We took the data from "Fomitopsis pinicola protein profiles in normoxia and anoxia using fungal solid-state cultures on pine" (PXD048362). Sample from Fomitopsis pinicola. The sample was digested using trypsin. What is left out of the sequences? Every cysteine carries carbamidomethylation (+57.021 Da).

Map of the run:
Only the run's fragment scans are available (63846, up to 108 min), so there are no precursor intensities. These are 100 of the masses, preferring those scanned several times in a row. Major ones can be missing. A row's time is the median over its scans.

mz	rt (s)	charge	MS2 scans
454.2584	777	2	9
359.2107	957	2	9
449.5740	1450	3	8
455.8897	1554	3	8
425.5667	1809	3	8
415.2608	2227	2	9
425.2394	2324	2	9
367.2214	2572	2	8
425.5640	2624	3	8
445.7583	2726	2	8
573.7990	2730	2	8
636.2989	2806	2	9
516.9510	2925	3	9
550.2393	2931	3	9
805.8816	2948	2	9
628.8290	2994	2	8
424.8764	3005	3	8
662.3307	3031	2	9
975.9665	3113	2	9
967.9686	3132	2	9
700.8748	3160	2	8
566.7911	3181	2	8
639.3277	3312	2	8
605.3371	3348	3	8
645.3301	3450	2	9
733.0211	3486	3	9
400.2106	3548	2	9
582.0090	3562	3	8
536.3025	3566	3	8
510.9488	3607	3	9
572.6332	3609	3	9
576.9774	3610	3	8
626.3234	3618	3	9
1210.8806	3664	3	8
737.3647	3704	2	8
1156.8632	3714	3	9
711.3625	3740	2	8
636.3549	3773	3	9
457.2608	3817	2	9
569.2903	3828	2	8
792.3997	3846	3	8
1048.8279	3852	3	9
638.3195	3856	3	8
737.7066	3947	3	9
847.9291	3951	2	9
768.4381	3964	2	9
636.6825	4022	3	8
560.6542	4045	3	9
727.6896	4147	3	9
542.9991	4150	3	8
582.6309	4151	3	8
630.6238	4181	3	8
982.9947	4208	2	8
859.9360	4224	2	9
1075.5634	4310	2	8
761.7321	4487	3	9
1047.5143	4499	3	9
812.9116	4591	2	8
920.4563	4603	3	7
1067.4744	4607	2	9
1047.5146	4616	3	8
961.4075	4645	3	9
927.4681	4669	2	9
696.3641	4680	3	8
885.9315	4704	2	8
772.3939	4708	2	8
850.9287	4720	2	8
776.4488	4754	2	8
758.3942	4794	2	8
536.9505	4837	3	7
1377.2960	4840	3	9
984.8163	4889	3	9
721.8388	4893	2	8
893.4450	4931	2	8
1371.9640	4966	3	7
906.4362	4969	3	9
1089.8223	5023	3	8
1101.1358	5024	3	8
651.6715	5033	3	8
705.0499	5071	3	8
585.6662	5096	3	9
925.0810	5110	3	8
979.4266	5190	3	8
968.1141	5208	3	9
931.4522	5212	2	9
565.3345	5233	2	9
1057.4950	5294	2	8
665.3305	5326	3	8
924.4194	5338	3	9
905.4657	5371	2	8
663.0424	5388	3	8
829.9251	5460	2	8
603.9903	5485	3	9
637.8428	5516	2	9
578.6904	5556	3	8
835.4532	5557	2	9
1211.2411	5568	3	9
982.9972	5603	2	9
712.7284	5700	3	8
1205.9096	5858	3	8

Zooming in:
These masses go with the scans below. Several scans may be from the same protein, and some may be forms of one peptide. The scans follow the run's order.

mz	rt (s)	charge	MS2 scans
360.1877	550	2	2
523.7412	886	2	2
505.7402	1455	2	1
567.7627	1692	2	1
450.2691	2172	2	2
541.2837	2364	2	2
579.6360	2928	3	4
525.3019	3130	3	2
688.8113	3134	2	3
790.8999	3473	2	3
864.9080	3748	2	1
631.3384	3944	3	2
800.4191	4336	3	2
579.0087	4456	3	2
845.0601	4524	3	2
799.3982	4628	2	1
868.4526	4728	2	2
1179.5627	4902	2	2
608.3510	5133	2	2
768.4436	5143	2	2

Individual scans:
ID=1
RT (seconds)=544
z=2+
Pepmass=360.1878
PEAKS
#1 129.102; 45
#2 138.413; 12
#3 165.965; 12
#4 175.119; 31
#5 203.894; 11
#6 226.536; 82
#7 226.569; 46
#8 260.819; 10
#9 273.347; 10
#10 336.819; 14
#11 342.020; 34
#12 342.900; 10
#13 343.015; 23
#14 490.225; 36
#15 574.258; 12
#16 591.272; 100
Labelled peaks:
m/z 591.27: y_6
m/z 129.10: y_1-H2O
Leading candidate: KGDSQGK
Posterior probability: 0.60

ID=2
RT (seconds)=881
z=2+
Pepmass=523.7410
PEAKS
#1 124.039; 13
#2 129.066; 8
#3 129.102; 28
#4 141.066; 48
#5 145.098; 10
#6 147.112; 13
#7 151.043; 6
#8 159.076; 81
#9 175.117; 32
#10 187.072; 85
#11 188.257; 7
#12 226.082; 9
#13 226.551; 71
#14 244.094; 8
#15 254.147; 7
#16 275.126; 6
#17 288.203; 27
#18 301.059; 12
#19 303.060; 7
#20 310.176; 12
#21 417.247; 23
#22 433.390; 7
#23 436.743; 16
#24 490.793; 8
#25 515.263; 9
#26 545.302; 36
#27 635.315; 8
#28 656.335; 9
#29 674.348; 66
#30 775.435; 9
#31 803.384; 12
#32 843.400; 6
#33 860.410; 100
Labelled peaks:
m/z 175.12: y_1
m/z 288.20: y_2
m/z 417.25: y_3
m/z 545.30: y_4
m/z 674.35: y_5
m/z 803.38: y_6
m/z 860.41: y_7
m/z 187.07: b_2
m/z 244.09: b_3
m/z 656.34: y_5-H2O
m/z 843.40: y_7-NH3
m/z 226.08: b_3-H2O
m/z 159.08: a_2
Leading candidate: GEGEEQELR
Posterior probability: 0.99

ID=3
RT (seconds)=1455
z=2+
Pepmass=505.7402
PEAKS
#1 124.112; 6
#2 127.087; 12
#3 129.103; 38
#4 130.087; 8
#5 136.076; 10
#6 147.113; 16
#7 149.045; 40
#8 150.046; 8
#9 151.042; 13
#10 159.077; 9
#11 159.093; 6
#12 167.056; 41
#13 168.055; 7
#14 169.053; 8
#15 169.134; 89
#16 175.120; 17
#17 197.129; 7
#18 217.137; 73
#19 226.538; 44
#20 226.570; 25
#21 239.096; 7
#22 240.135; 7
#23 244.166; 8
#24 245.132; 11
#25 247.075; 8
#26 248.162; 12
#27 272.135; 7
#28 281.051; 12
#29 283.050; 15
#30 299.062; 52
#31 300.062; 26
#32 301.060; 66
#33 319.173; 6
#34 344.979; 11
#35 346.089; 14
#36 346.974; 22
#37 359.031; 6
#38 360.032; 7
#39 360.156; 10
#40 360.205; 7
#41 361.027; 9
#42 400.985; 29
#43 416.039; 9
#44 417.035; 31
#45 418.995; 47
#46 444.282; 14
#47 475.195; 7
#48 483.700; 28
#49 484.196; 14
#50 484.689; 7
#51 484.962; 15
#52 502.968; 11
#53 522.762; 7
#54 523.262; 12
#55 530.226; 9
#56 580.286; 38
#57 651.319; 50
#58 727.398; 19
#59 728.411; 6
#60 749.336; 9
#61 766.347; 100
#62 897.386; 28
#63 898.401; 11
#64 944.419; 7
Labelled peaks:
m/z 175.12: y_1
m/z 360.21: y_3
m/z 523.26: y_4
m/z 580.29: y_5
m/z 651.32: y_6
m/z 766.35: y_7
m/z 897.39: y_8
m/z 245.13: b_2
m/z 360.16: b_3
m/z 272.14: y_2-NH3
m/z 749.34: y_7-NH3
m/z 217.14: a_2
m/z 136.08: immonium Y
Leading candidate: LMDAGYANR
Posterior probability: 0.99

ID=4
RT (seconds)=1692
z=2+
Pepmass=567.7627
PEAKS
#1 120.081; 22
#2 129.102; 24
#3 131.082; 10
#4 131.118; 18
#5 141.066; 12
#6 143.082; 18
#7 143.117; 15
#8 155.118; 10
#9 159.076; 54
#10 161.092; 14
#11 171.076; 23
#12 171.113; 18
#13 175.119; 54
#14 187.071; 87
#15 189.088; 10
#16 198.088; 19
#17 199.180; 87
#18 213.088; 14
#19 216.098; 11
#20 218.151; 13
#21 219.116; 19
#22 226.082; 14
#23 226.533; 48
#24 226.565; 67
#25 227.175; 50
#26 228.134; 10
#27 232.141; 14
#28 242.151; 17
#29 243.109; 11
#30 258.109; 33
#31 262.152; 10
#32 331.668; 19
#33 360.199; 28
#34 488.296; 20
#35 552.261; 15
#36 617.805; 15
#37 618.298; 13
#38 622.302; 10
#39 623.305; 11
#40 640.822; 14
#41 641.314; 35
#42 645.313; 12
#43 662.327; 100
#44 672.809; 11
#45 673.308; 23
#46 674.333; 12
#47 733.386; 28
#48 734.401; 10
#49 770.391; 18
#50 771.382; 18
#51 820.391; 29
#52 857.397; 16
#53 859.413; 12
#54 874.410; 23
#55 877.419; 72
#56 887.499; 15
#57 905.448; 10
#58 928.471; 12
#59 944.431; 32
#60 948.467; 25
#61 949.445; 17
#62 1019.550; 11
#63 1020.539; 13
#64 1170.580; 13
Labelled peaks:
m/z 175.12: y_1
m/z 662.33: y_6
m/z 331.67: y_6^2+
m/z 820.39: y_8
m/z 877.42: y_9
m/z 948.47: y_10
m/z 187.07: b_2
m/z 258.11: b_3
m/z 859.41: y_9-H2O
m/z 159.08: a_2
m/z 198.09: AGS-H2O internal
m/z 216.10: AGS internal
m/z 120.08: immonium F
Leading candidate: DAAGSAPAFGDR
Posterior probability: 0.90

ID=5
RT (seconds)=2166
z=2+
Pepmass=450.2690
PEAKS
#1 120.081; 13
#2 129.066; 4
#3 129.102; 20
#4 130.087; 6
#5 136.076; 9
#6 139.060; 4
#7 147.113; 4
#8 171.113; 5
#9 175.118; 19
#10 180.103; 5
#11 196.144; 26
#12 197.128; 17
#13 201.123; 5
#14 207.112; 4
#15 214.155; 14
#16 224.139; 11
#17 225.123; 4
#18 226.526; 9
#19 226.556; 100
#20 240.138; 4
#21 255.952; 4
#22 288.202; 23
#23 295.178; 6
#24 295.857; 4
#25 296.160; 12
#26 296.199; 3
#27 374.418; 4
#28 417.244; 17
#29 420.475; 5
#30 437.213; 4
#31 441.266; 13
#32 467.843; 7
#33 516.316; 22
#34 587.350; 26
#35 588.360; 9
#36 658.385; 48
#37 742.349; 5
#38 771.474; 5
Labelled peaks:
m/z 175.12: y_1
m/z 288.20: y_2
m/z 417.24: y_3
m/z 516.32: y_4
m/z 587.35: y_5
m/z 658.39: y_6
m/z 771.47: y_7
m/z 224.14: b_2-H2O
m/z 225.12: b_2-NH3
m/z 295.18: b_3-H2O
m/z 296.16: b_3-NH3
m/z 214.16: a_2
m/z 441.27: prec-H2O^2+
m/z 171.11: AV internal
Leading candidate: QLAAVELR
Posterior probability: 0.99

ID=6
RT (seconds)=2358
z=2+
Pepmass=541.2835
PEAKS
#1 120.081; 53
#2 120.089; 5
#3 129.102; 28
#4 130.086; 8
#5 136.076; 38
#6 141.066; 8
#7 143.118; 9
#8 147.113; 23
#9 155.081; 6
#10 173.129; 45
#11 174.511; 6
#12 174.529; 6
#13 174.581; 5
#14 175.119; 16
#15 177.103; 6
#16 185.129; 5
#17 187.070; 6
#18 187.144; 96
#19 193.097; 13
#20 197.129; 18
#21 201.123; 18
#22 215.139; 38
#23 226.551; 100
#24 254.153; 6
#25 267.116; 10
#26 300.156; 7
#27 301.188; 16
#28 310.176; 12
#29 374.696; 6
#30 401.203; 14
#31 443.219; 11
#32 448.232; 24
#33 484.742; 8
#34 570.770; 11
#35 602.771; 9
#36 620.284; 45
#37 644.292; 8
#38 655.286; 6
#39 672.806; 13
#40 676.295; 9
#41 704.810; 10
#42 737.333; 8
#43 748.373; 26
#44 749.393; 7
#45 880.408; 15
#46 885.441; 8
Labelled peaks: none
Leading candidate: none found

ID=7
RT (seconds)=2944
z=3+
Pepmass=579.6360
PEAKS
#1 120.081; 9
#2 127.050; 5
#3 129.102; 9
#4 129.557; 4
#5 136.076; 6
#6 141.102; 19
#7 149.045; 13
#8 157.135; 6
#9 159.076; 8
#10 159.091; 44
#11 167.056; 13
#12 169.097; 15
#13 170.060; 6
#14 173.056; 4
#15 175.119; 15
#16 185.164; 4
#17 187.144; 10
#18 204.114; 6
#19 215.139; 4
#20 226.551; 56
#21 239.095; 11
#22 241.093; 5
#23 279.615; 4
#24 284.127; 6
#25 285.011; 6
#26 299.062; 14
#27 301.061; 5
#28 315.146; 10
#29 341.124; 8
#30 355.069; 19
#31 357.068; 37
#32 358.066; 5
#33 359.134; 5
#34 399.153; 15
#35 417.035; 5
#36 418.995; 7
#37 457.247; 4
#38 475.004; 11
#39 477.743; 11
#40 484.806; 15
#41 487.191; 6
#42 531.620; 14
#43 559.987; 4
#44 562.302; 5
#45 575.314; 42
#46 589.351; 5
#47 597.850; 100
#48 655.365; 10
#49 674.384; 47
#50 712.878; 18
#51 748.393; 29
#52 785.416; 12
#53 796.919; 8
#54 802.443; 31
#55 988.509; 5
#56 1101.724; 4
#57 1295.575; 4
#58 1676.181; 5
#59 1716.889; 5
Labelled peaks:
m/z 175.12: y_1
m/z 484.81: y_9^2+
m/z 597.85: y_11^2+
m/z 655.37: y_12^2+
m/z 712.88: y_13^2+
m/z 748.39: y_14^2+
m/z 796.92: y_15^2+
m/z 531.62: y_15^3+
m/z 127.05: b_2-H2O
m/z 399.15: PADD internal
Leading candidate: GSPADDPEGPVISAIRR
Posterior probability: 0.90

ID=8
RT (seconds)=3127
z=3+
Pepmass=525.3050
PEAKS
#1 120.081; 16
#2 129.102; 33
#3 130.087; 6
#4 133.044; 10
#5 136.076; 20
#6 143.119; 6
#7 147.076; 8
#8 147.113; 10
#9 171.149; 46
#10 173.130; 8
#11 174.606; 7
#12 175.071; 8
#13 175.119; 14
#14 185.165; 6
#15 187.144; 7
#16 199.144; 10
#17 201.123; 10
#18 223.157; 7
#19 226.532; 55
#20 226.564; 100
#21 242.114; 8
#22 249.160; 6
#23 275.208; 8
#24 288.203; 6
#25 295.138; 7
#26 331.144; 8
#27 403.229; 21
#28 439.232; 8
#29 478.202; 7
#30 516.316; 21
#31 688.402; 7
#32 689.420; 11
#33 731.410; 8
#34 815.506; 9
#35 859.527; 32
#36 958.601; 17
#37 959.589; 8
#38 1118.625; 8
Labelled peaks:
m/z 147.11: y_1
m/z 275.21: y_2
m/z 689.42: y_6
m/z 859.53: y_8
m/z 958.60: y_9
m/z 1118.63: y_10
m/z 199.14: b_2
m/z 129.10: y_1-H2O
m/z 130.09: y_1-NH3
m/z 171.15: a_2
m/z 331.14: GLC internal
m/z 133.04: immonium C(cam)
Leading candidate: VVSGLCVGLAETIKK
Posterior probability: 0.99

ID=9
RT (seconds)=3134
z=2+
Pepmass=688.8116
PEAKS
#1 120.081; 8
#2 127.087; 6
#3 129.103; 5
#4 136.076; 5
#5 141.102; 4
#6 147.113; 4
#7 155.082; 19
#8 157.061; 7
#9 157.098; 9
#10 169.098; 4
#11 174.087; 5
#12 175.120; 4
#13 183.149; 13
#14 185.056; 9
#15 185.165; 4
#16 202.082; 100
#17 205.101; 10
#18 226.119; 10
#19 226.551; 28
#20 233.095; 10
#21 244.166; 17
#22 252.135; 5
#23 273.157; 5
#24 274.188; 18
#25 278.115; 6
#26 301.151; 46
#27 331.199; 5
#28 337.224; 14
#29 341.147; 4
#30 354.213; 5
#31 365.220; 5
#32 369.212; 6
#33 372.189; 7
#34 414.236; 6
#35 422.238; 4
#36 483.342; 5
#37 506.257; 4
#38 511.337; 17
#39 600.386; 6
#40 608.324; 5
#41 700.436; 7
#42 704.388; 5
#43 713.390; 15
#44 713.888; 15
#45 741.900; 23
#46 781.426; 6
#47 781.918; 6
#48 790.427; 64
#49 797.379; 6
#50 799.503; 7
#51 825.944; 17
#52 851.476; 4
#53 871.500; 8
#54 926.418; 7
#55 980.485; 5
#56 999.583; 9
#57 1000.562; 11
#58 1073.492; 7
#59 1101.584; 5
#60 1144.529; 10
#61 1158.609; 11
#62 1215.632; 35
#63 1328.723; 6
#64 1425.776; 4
Labelled peaks:
m/z 175.12: y_1
m/z 797.38: y_7
m/z 926.42: y_8
m/z 1073.49: y_9
m/z 1144.53: y_10
m/z 233.10: b_2
m/z 205.10: a_2
m/z 120.08: immonium F
Leading candidate: TMAFETSESFAR
Posterior probability: 0.90
Probably co-isolated: SNVIAPGPIGGTEGVDRLSPK, charge 3, m/z 688.71; its peaks: y_1 147.11, b_2 202.08, y_2 244.17, b_3 301.15, y_3 331.20, b_4 414.24, y_5 600.39, y_8 871.50, y_10 1101.58, y_11 1158.61, y_12 1215.63, y_13 1328.72, y_14 1425.78

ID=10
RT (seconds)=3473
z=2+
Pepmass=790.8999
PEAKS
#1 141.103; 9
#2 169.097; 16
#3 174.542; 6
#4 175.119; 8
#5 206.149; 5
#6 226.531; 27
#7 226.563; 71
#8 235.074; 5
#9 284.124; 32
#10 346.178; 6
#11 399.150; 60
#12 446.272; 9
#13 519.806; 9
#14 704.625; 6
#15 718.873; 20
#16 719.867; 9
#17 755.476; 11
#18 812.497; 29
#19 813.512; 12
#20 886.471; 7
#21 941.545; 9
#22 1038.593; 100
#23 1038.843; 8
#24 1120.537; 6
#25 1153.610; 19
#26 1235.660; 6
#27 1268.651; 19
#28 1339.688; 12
Relative to scan 7, this peptide measures about 156.10 Da lighter. The peaks in common include scan 7's y_1. Moved by the same mass, divided by the ion's charge: that scan's y_11^2+ to 519.81 (y_10^2+ here), y_15^2+ to 718.87 (y_14^2+ here).
Labelled peaks:
m/z 175.12: y_1
m/z 446.27: y_4
m/z 755.48: y_7
m/z 812.50: y_8
m/z 941.55: y_9
m/z 1038.59: y_10
m/z 519.81: y_10^2+
m/z 1153.61: y_11
m/z 1268.65: y_12
m/z 1339.69: y_13
m/z 718.87: y_14^2+
m/z 141.10: PA-CO internal
m/z 169.10: PA internal
m/z 284.12: PAD internal
m/z 399.15: PADD internal
Leading candidate: GSPADDPEGPVISAIR
Posterior probability: 0.99

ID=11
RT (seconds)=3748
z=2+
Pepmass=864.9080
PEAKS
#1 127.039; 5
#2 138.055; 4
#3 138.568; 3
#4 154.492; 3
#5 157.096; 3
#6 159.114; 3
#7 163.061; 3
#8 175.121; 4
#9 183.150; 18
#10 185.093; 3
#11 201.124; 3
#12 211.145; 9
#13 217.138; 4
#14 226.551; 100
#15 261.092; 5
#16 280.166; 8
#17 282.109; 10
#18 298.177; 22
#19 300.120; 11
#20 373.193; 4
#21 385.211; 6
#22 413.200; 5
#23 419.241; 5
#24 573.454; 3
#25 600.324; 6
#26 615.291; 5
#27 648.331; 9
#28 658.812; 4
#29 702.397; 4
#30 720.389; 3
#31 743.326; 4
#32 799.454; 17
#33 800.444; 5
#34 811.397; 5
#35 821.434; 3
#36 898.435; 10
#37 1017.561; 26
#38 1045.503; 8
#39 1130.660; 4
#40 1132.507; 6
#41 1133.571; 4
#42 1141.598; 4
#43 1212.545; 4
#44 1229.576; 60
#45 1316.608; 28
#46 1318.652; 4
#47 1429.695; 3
Labelled peaks:
m/z 175.12: y_1
m/z 648.33: y_6
m/z 811.40: y_7
m/z 898.44: y_8
m/z 1045.50: y_9
m/z 1132.51: y_10
m/z 1229.58: y_11
m/z 615.29: y_11^2+
m/z 1316.61: y_12
m/z 658.81: y_12^2+
m/z 1429.70: y_13
m/z 300.12: b_3
m/z 413.20: b_4
m/z 1212.55: y_11-NH3
m/z 282.11: b_3-H2O
m/z 385.21: a_4
m/z 280.17: SPI-H2O internal
m/z 298.18: SPI internal
Leading candidate: DSPISPSFSYGSETVR
Posterior probability: 0.99

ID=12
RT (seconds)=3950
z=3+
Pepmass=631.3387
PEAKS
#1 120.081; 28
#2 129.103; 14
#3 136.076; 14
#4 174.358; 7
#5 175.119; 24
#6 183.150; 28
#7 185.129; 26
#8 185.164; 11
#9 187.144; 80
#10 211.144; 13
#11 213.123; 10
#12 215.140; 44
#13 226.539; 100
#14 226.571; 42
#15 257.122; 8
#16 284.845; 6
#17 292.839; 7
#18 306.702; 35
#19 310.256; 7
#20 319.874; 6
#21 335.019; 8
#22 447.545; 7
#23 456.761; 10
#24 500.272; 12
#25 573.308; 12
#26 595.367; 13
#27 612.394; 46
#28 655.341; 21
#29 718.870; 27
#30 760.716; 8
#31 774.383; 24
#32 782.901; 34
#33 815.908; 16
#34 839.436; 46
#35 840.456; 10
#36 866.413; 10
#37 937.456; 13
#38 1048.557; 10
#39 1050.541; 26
Labelled peaks:
m/z 175.12: y_1
m/z 612.39: y_5
m/z 306.70: y_5^2+
m/z 573.31: y_10^2+
m/z 718.87: y_12^2+
m/z 782.90: y_13^2+
m/z 839.44: y_14^2+
m/z 215.14: b_2
m/z 595.37: y_5-NH3
m/z 774.38: y_13-NH3^2+
m/z 1050.54: b_9-H2O
m/z 187.14: a_2
m/z 185.13: AL internal
m/z 120.08: immonium F
m/z 136.08: immonium Y
Leading candidate: TLIQQYFSSPDPALRR
Posterior probability: 0.90

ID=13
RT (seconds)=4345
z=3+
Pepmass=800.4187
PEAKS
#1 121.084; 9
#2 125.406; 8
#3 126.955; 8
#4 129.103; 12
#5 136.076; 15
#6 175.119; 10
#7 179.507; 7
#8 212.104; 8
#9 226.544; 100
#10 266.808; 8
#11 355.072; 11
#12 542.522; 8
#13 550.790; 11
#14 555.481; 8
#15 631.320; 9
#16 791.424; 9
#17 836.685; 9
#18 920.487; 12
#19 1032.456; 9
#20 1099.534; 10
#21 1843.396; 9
Labelled peaks: none
Leading candidate: no confident match

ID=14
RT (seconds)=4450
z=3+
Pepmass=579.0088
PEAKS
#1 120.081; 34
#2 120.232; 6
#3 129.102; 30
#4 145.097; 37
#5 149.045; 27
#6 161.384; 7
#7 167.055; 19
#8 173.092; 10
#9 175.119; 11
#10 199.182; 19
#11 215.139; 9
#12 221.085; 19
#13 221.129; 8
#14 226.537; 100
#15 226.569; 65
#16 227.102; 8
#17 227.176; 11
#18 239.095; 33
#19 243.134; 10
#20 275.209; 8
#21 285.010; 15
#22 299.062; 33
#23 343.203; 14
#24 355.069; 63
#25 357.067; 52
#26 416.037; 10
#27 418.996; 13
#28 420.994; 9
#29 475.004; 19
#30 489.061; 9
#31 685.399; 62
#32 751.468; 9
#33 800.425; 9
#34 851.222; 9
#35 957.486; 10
Labelled peaks:
m/z 175.12: y_1
m/z 685.40: y_6
m/z 343.20: y_6^2+
m/z 800.43: y_7
m/z 751.47: b_7
Leading candidate: AKLPELVLADPSNLVR
Posterior probability: 0.90

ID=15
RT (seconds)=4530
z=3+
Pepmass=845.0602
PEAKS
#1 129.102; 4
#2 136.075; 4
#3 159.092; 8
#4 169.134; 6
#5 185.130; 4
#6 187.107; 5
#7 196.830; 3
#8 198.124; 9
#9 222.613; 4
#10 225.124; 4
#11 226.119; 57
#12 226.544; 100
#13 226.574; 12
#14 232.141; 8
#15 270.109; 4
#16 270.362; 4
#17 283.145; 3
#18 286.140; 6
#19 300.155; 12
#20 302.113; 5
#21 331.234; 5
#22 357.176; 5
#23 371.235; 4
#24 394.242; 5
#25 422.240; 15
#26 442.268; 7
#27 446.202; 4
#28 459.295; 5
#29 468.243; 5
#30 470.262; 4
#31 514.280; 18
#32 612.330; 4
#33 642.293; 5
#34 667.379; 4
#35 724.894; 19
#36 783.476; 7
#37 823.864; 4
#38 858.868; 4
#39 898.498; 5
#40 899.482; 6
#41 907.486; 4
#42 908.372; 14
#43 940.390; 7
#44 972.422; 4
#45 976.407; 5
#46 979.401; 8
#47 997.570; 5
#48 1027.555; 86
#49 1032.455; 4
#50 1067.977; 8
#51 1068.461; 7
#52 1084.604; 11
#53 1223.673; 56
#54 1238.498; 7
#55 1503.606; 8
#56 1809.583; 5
Labelled peaks:
m/z 232.14: y_2
m/z 908.37: y_8
m/z 979.40: y_9
m/z 1238.50: y_11
m/z 1503.61: y_14
m/z 858.87: y_17^2+
m/z 940.39: y_18^2+
m/z 1032.46: y_20^2+
m/z 1067.98: y_21^2+
m/z 185.13: b_2
m/z 300.16: b_3
m/z 470.26: b_5
m/z 442.27: a_5
m/z 136.08: immonium Y
Leading candidate: IADVALAYAAAGAHCVAPSDMMDGR
Posterior probability: 0.90

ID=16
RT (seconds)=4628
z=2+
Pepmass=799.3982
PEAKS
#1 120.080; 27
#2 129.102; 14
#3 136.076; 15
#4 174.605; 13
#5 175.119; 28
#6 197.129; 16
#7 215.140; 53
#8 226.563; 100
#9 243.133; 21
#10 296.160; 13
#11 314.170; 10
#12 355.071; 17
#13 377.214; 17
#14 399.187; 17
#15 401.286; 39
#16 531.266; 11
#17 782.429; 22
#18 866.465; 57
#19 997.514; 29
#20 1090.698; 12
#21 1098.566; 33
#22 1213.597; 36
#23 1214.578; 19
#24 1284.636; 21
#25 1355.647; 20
Labelled peaks:
m/z 175.12: y_1
m/z 377.21: y_3
m/z 866.47: y_8
m/z 997.51: y_9
m/z 1098.57: y_10
m/z 1213.60: y_11
m/z 1284.64: y_12
m/z 1355.65: y_13
m/z 243.13: b_2
m/z 314.17: b_3
m/z 296.16: b_3-H2O
m/z 215.14: a_2
m/z 120.08: immonium F
Leading candidate: EIAADTMGTLFATTR
Posterior probability: 0.99

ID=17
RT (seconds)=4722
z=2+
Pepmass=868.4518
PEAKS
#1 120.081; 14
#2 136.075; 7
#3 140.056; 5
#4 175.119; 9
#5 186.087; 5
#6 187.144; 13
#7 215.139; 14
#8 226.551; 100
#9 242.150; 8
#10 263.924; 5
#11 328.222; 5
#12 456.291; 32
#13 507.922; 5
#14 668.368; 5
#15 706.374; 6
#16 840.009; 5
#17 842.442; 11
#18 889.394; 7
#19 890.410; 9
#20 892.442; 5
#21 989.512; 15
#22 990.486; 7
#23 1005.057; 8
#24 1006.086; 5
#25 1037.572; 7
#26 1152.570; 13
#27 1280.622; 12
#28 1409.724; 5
Against scan 12, the neutral mass is about 156.11 Da lighter. Shared peaks include that scan's b_2 and y_1. Moved by the same mass: scan 12's y_5 to 456.29 (y_4 here).
Labelled peaks:
m/z 175.12: y_1
m/z 456.29: y_4
m/z 668.37: y_6
m/z 842.44: y_8
m/z 989.51: y_9
m/z 1152.57: y_10
m/z 215.14: b_2
m/z 328.22: b_3
m/z 1280.62: b_11
m/z 187.14: a_2
m/z 242.15: IQ internal
m/z 120.08: immonium F
m/z 136.08: immonium Y
Leading candidate: TLIQQYFSSPDPALR
Posterior probability: 0.99

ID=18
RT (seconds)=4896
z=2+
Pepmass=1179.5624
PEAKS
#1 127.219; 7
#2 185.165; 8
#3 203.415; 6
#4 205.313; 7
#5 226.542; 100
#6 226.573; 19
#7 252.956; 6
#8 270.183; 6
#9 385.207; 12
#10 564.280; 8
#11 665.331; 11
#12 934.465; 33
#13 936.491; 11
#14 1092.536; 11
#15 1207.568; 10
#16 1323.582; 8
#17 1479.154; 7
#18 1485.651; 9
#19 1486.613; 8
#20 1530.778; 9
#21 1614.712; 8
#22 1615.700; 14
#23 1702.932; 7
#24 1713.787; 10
Labelled peaks:
m/z 564.28: y_5
m/z 665.33: y_6
m/z 934.47: y_9
m/z 1092.54: y_11
m/z 1207.57: y_12
m/z 1485.65: y_14
m/z 1614.71: y_15
m/z 1713.79: y_16
m/z 185.17: a_2
m/z 270.18: GLV internal
m/z 385.21: DGLV internal
Leading candidate: VLFDGLVEYDDGTPATTSQMAK
Posterior probability: 0.90

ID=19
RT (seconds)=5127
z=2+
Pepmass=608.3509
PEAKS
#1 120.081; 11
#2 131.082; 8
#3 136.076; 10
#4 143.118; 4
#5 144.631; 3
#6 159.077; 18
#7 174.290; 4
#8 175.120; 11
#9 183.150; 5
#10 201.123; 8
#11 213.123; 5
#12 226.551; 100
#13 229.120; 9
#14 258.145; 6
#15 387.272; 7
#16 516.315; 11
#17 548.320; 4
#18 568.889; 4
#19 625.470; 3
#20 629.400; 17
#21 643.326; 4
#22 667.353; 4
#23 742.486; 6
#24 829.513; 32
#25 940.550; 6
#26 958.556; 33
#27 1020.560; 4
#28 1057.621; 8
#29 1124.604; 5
Labelled peaks:
m/z 175.12: y_1
m/z 387.27: y_3
m/z 516.32: y_4
m/z 629.40: y_5
m/z 742.49: y_6
m/z 829.51: y_7
m/z 958.56: y_8
m/z 1057.62: y_9
m/z 159.08: b_2
m/z 258.15: b_3
m/z 940.55: y_8-H2O
m/z 131.08: a_2
m/z 201.12: SL internal
m/z 229.12: VE internal
Leading candidate: SAVESLLEIVR
Posterior probability: 0.99

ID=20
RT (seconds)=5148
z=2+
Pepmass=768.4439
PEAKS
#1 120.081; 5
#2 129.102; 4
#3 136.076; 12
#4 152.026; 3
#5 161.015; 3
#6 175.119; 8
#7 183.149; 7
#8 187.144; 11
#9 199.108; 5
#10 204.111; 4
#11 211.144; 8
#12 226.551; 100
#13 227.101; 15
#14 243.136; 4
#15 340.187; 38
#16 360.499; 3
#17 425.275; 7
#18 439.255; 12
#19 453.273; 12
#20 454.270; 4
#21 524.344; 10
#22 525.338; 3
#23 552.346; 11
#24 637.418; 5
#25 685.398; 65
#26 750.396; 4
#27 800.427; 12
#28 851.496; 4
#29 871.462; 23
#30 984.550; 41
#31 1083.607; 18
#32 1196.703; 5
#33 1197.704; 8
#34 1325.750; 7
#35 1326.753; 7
Relative to scan 14, this peptide measures about 199.13 Da lighter. Shared peaks include that scan's y_1, y_6 and y_7. Moved by the same mass: that scan's b_7 to 552.35 (b_5 here).
Labelled peaks:
m/z 175.12: y_1
m/z 685.40: y_6
m/z 800.43: y_7
m/z 871.46: y_8
m/z 984.55: y_9
m/z 1083.61: y_10
m/z 1196.70: y_11
m/z 1325.75: y_12
m/z 211.14: b_2
m/z 340.19: b_3
m/z 453.27: b_4
m/z 552.35: b_5
m/z 851.50: b_8
m/z 183.15: a_2
m/z 425.28: a_4
m/z 524.34: a_5
m/z 199.11: PE-CO internal
m/z 227.10: PE internal
m/z 243.14: EL internal
m/z 439.26: PELV internal
m/z 1326.75: y_12 13C
Leading candidate: LPELVLADPSNLVR
Posterior probability: 0.99

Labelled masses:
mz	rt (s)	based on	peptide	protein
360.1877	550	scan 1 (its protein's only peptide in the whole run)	KGDSQGK (uncertain)	ubiquitinyl hydrolase 1 (A0A165PF60), if the peptide is right (rests on one peptide)
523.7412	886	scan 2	GEGEEQELR	Importin N-terminal domain-containing protein (S8FSV2)
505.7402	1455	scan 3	LMDAGYANR	Delta-aminolevulinic acid dehydratase (S8F668)
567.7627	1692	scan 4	DAAGSAPAFGDR	Delta-aminolevulinic acid dehydratase (S8F668)
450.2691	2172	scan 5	QLAAVELR	Importin N-terminal domain-containing protein (S8FSV2)
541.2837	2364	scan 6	not assigned	-
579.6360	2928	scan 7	GSPADDPEGPVISAIRR	Delta-aminolevulinic acid dehydratase (S8F668)
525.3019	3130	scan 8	VVSGLCVGLAETIKK	Importin N-terminal domain-containing protein (S8FSV2)
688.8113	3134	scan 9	TMAFETSESFAR	Delta-aminolevulinic acid dehydratase (S8F668)
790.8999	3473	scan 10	GSPADDPEGPVISAIR	Delta-aminolevulinic acid dehydratase (S8F668)
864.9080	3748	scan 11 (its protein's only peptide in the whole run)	DSPISPSFSYGSETVR	glucan 1,3-beta-glucosidase (S8FE01) (rests on one peptide)
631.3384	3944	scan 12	TLIQQYFSSPDPALRR	Importin N-terminal domain-containing protein (S8FSV2)
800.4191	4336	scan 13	not assigned	-
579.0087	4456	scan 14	AKLPELVLADPSNLVR	Importin N-terminal domain-containing protein (S8FSV2)
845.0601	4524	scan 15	IADVALAYAAAGAHCVAPSDMMDGR	Delta-aminolevulinic acid dehydratase (S8F668)
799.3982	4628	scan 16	EIAADTMGTLFATTR	Importin N-terminal domain-containing protein (S8FSV2)
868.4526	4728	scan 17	TLIQQYFSSPDPALR	Importin N-terminal domain-containing protein (S8FSV2)
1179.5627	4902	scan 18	VLFDGLVEYDDGTPATTSQMAK	quinol--cytochrome-c reductase (S8ECF8)
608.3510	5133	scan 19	SAVESLLEIVR	Importin N-terminal domain-containing protein (S8FSV2)
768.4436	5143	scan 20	LPELVLADPSNLVR	Importin N-terminal domain-containing protein (S8FSV2)

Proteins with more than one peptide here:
- Scans 2, 5, 8, 12, 14, 16, 17, 19 and 20: 9 peptides of Importin N-terminal domain-containing protein (FOMPIDRAFT_154393, S8FSV2, Fomitopsis schrenkii). These scans cover residues 59-66, 90-105, 351-366, 523-531, 672-686, 714-724 and 772-786 of its 1083 residues.
- Scans 3, 4, 7, 9, 10 and 15: 6 peptides of Delta-aminolevulinic acid dehydratase (FOMPIDRAFT_1153232, S8F668, Fomitopsis schrenkii). These scans cover residues 62-78, 123-147, 155-163, 183-194 and 271-282 of its 302 residues.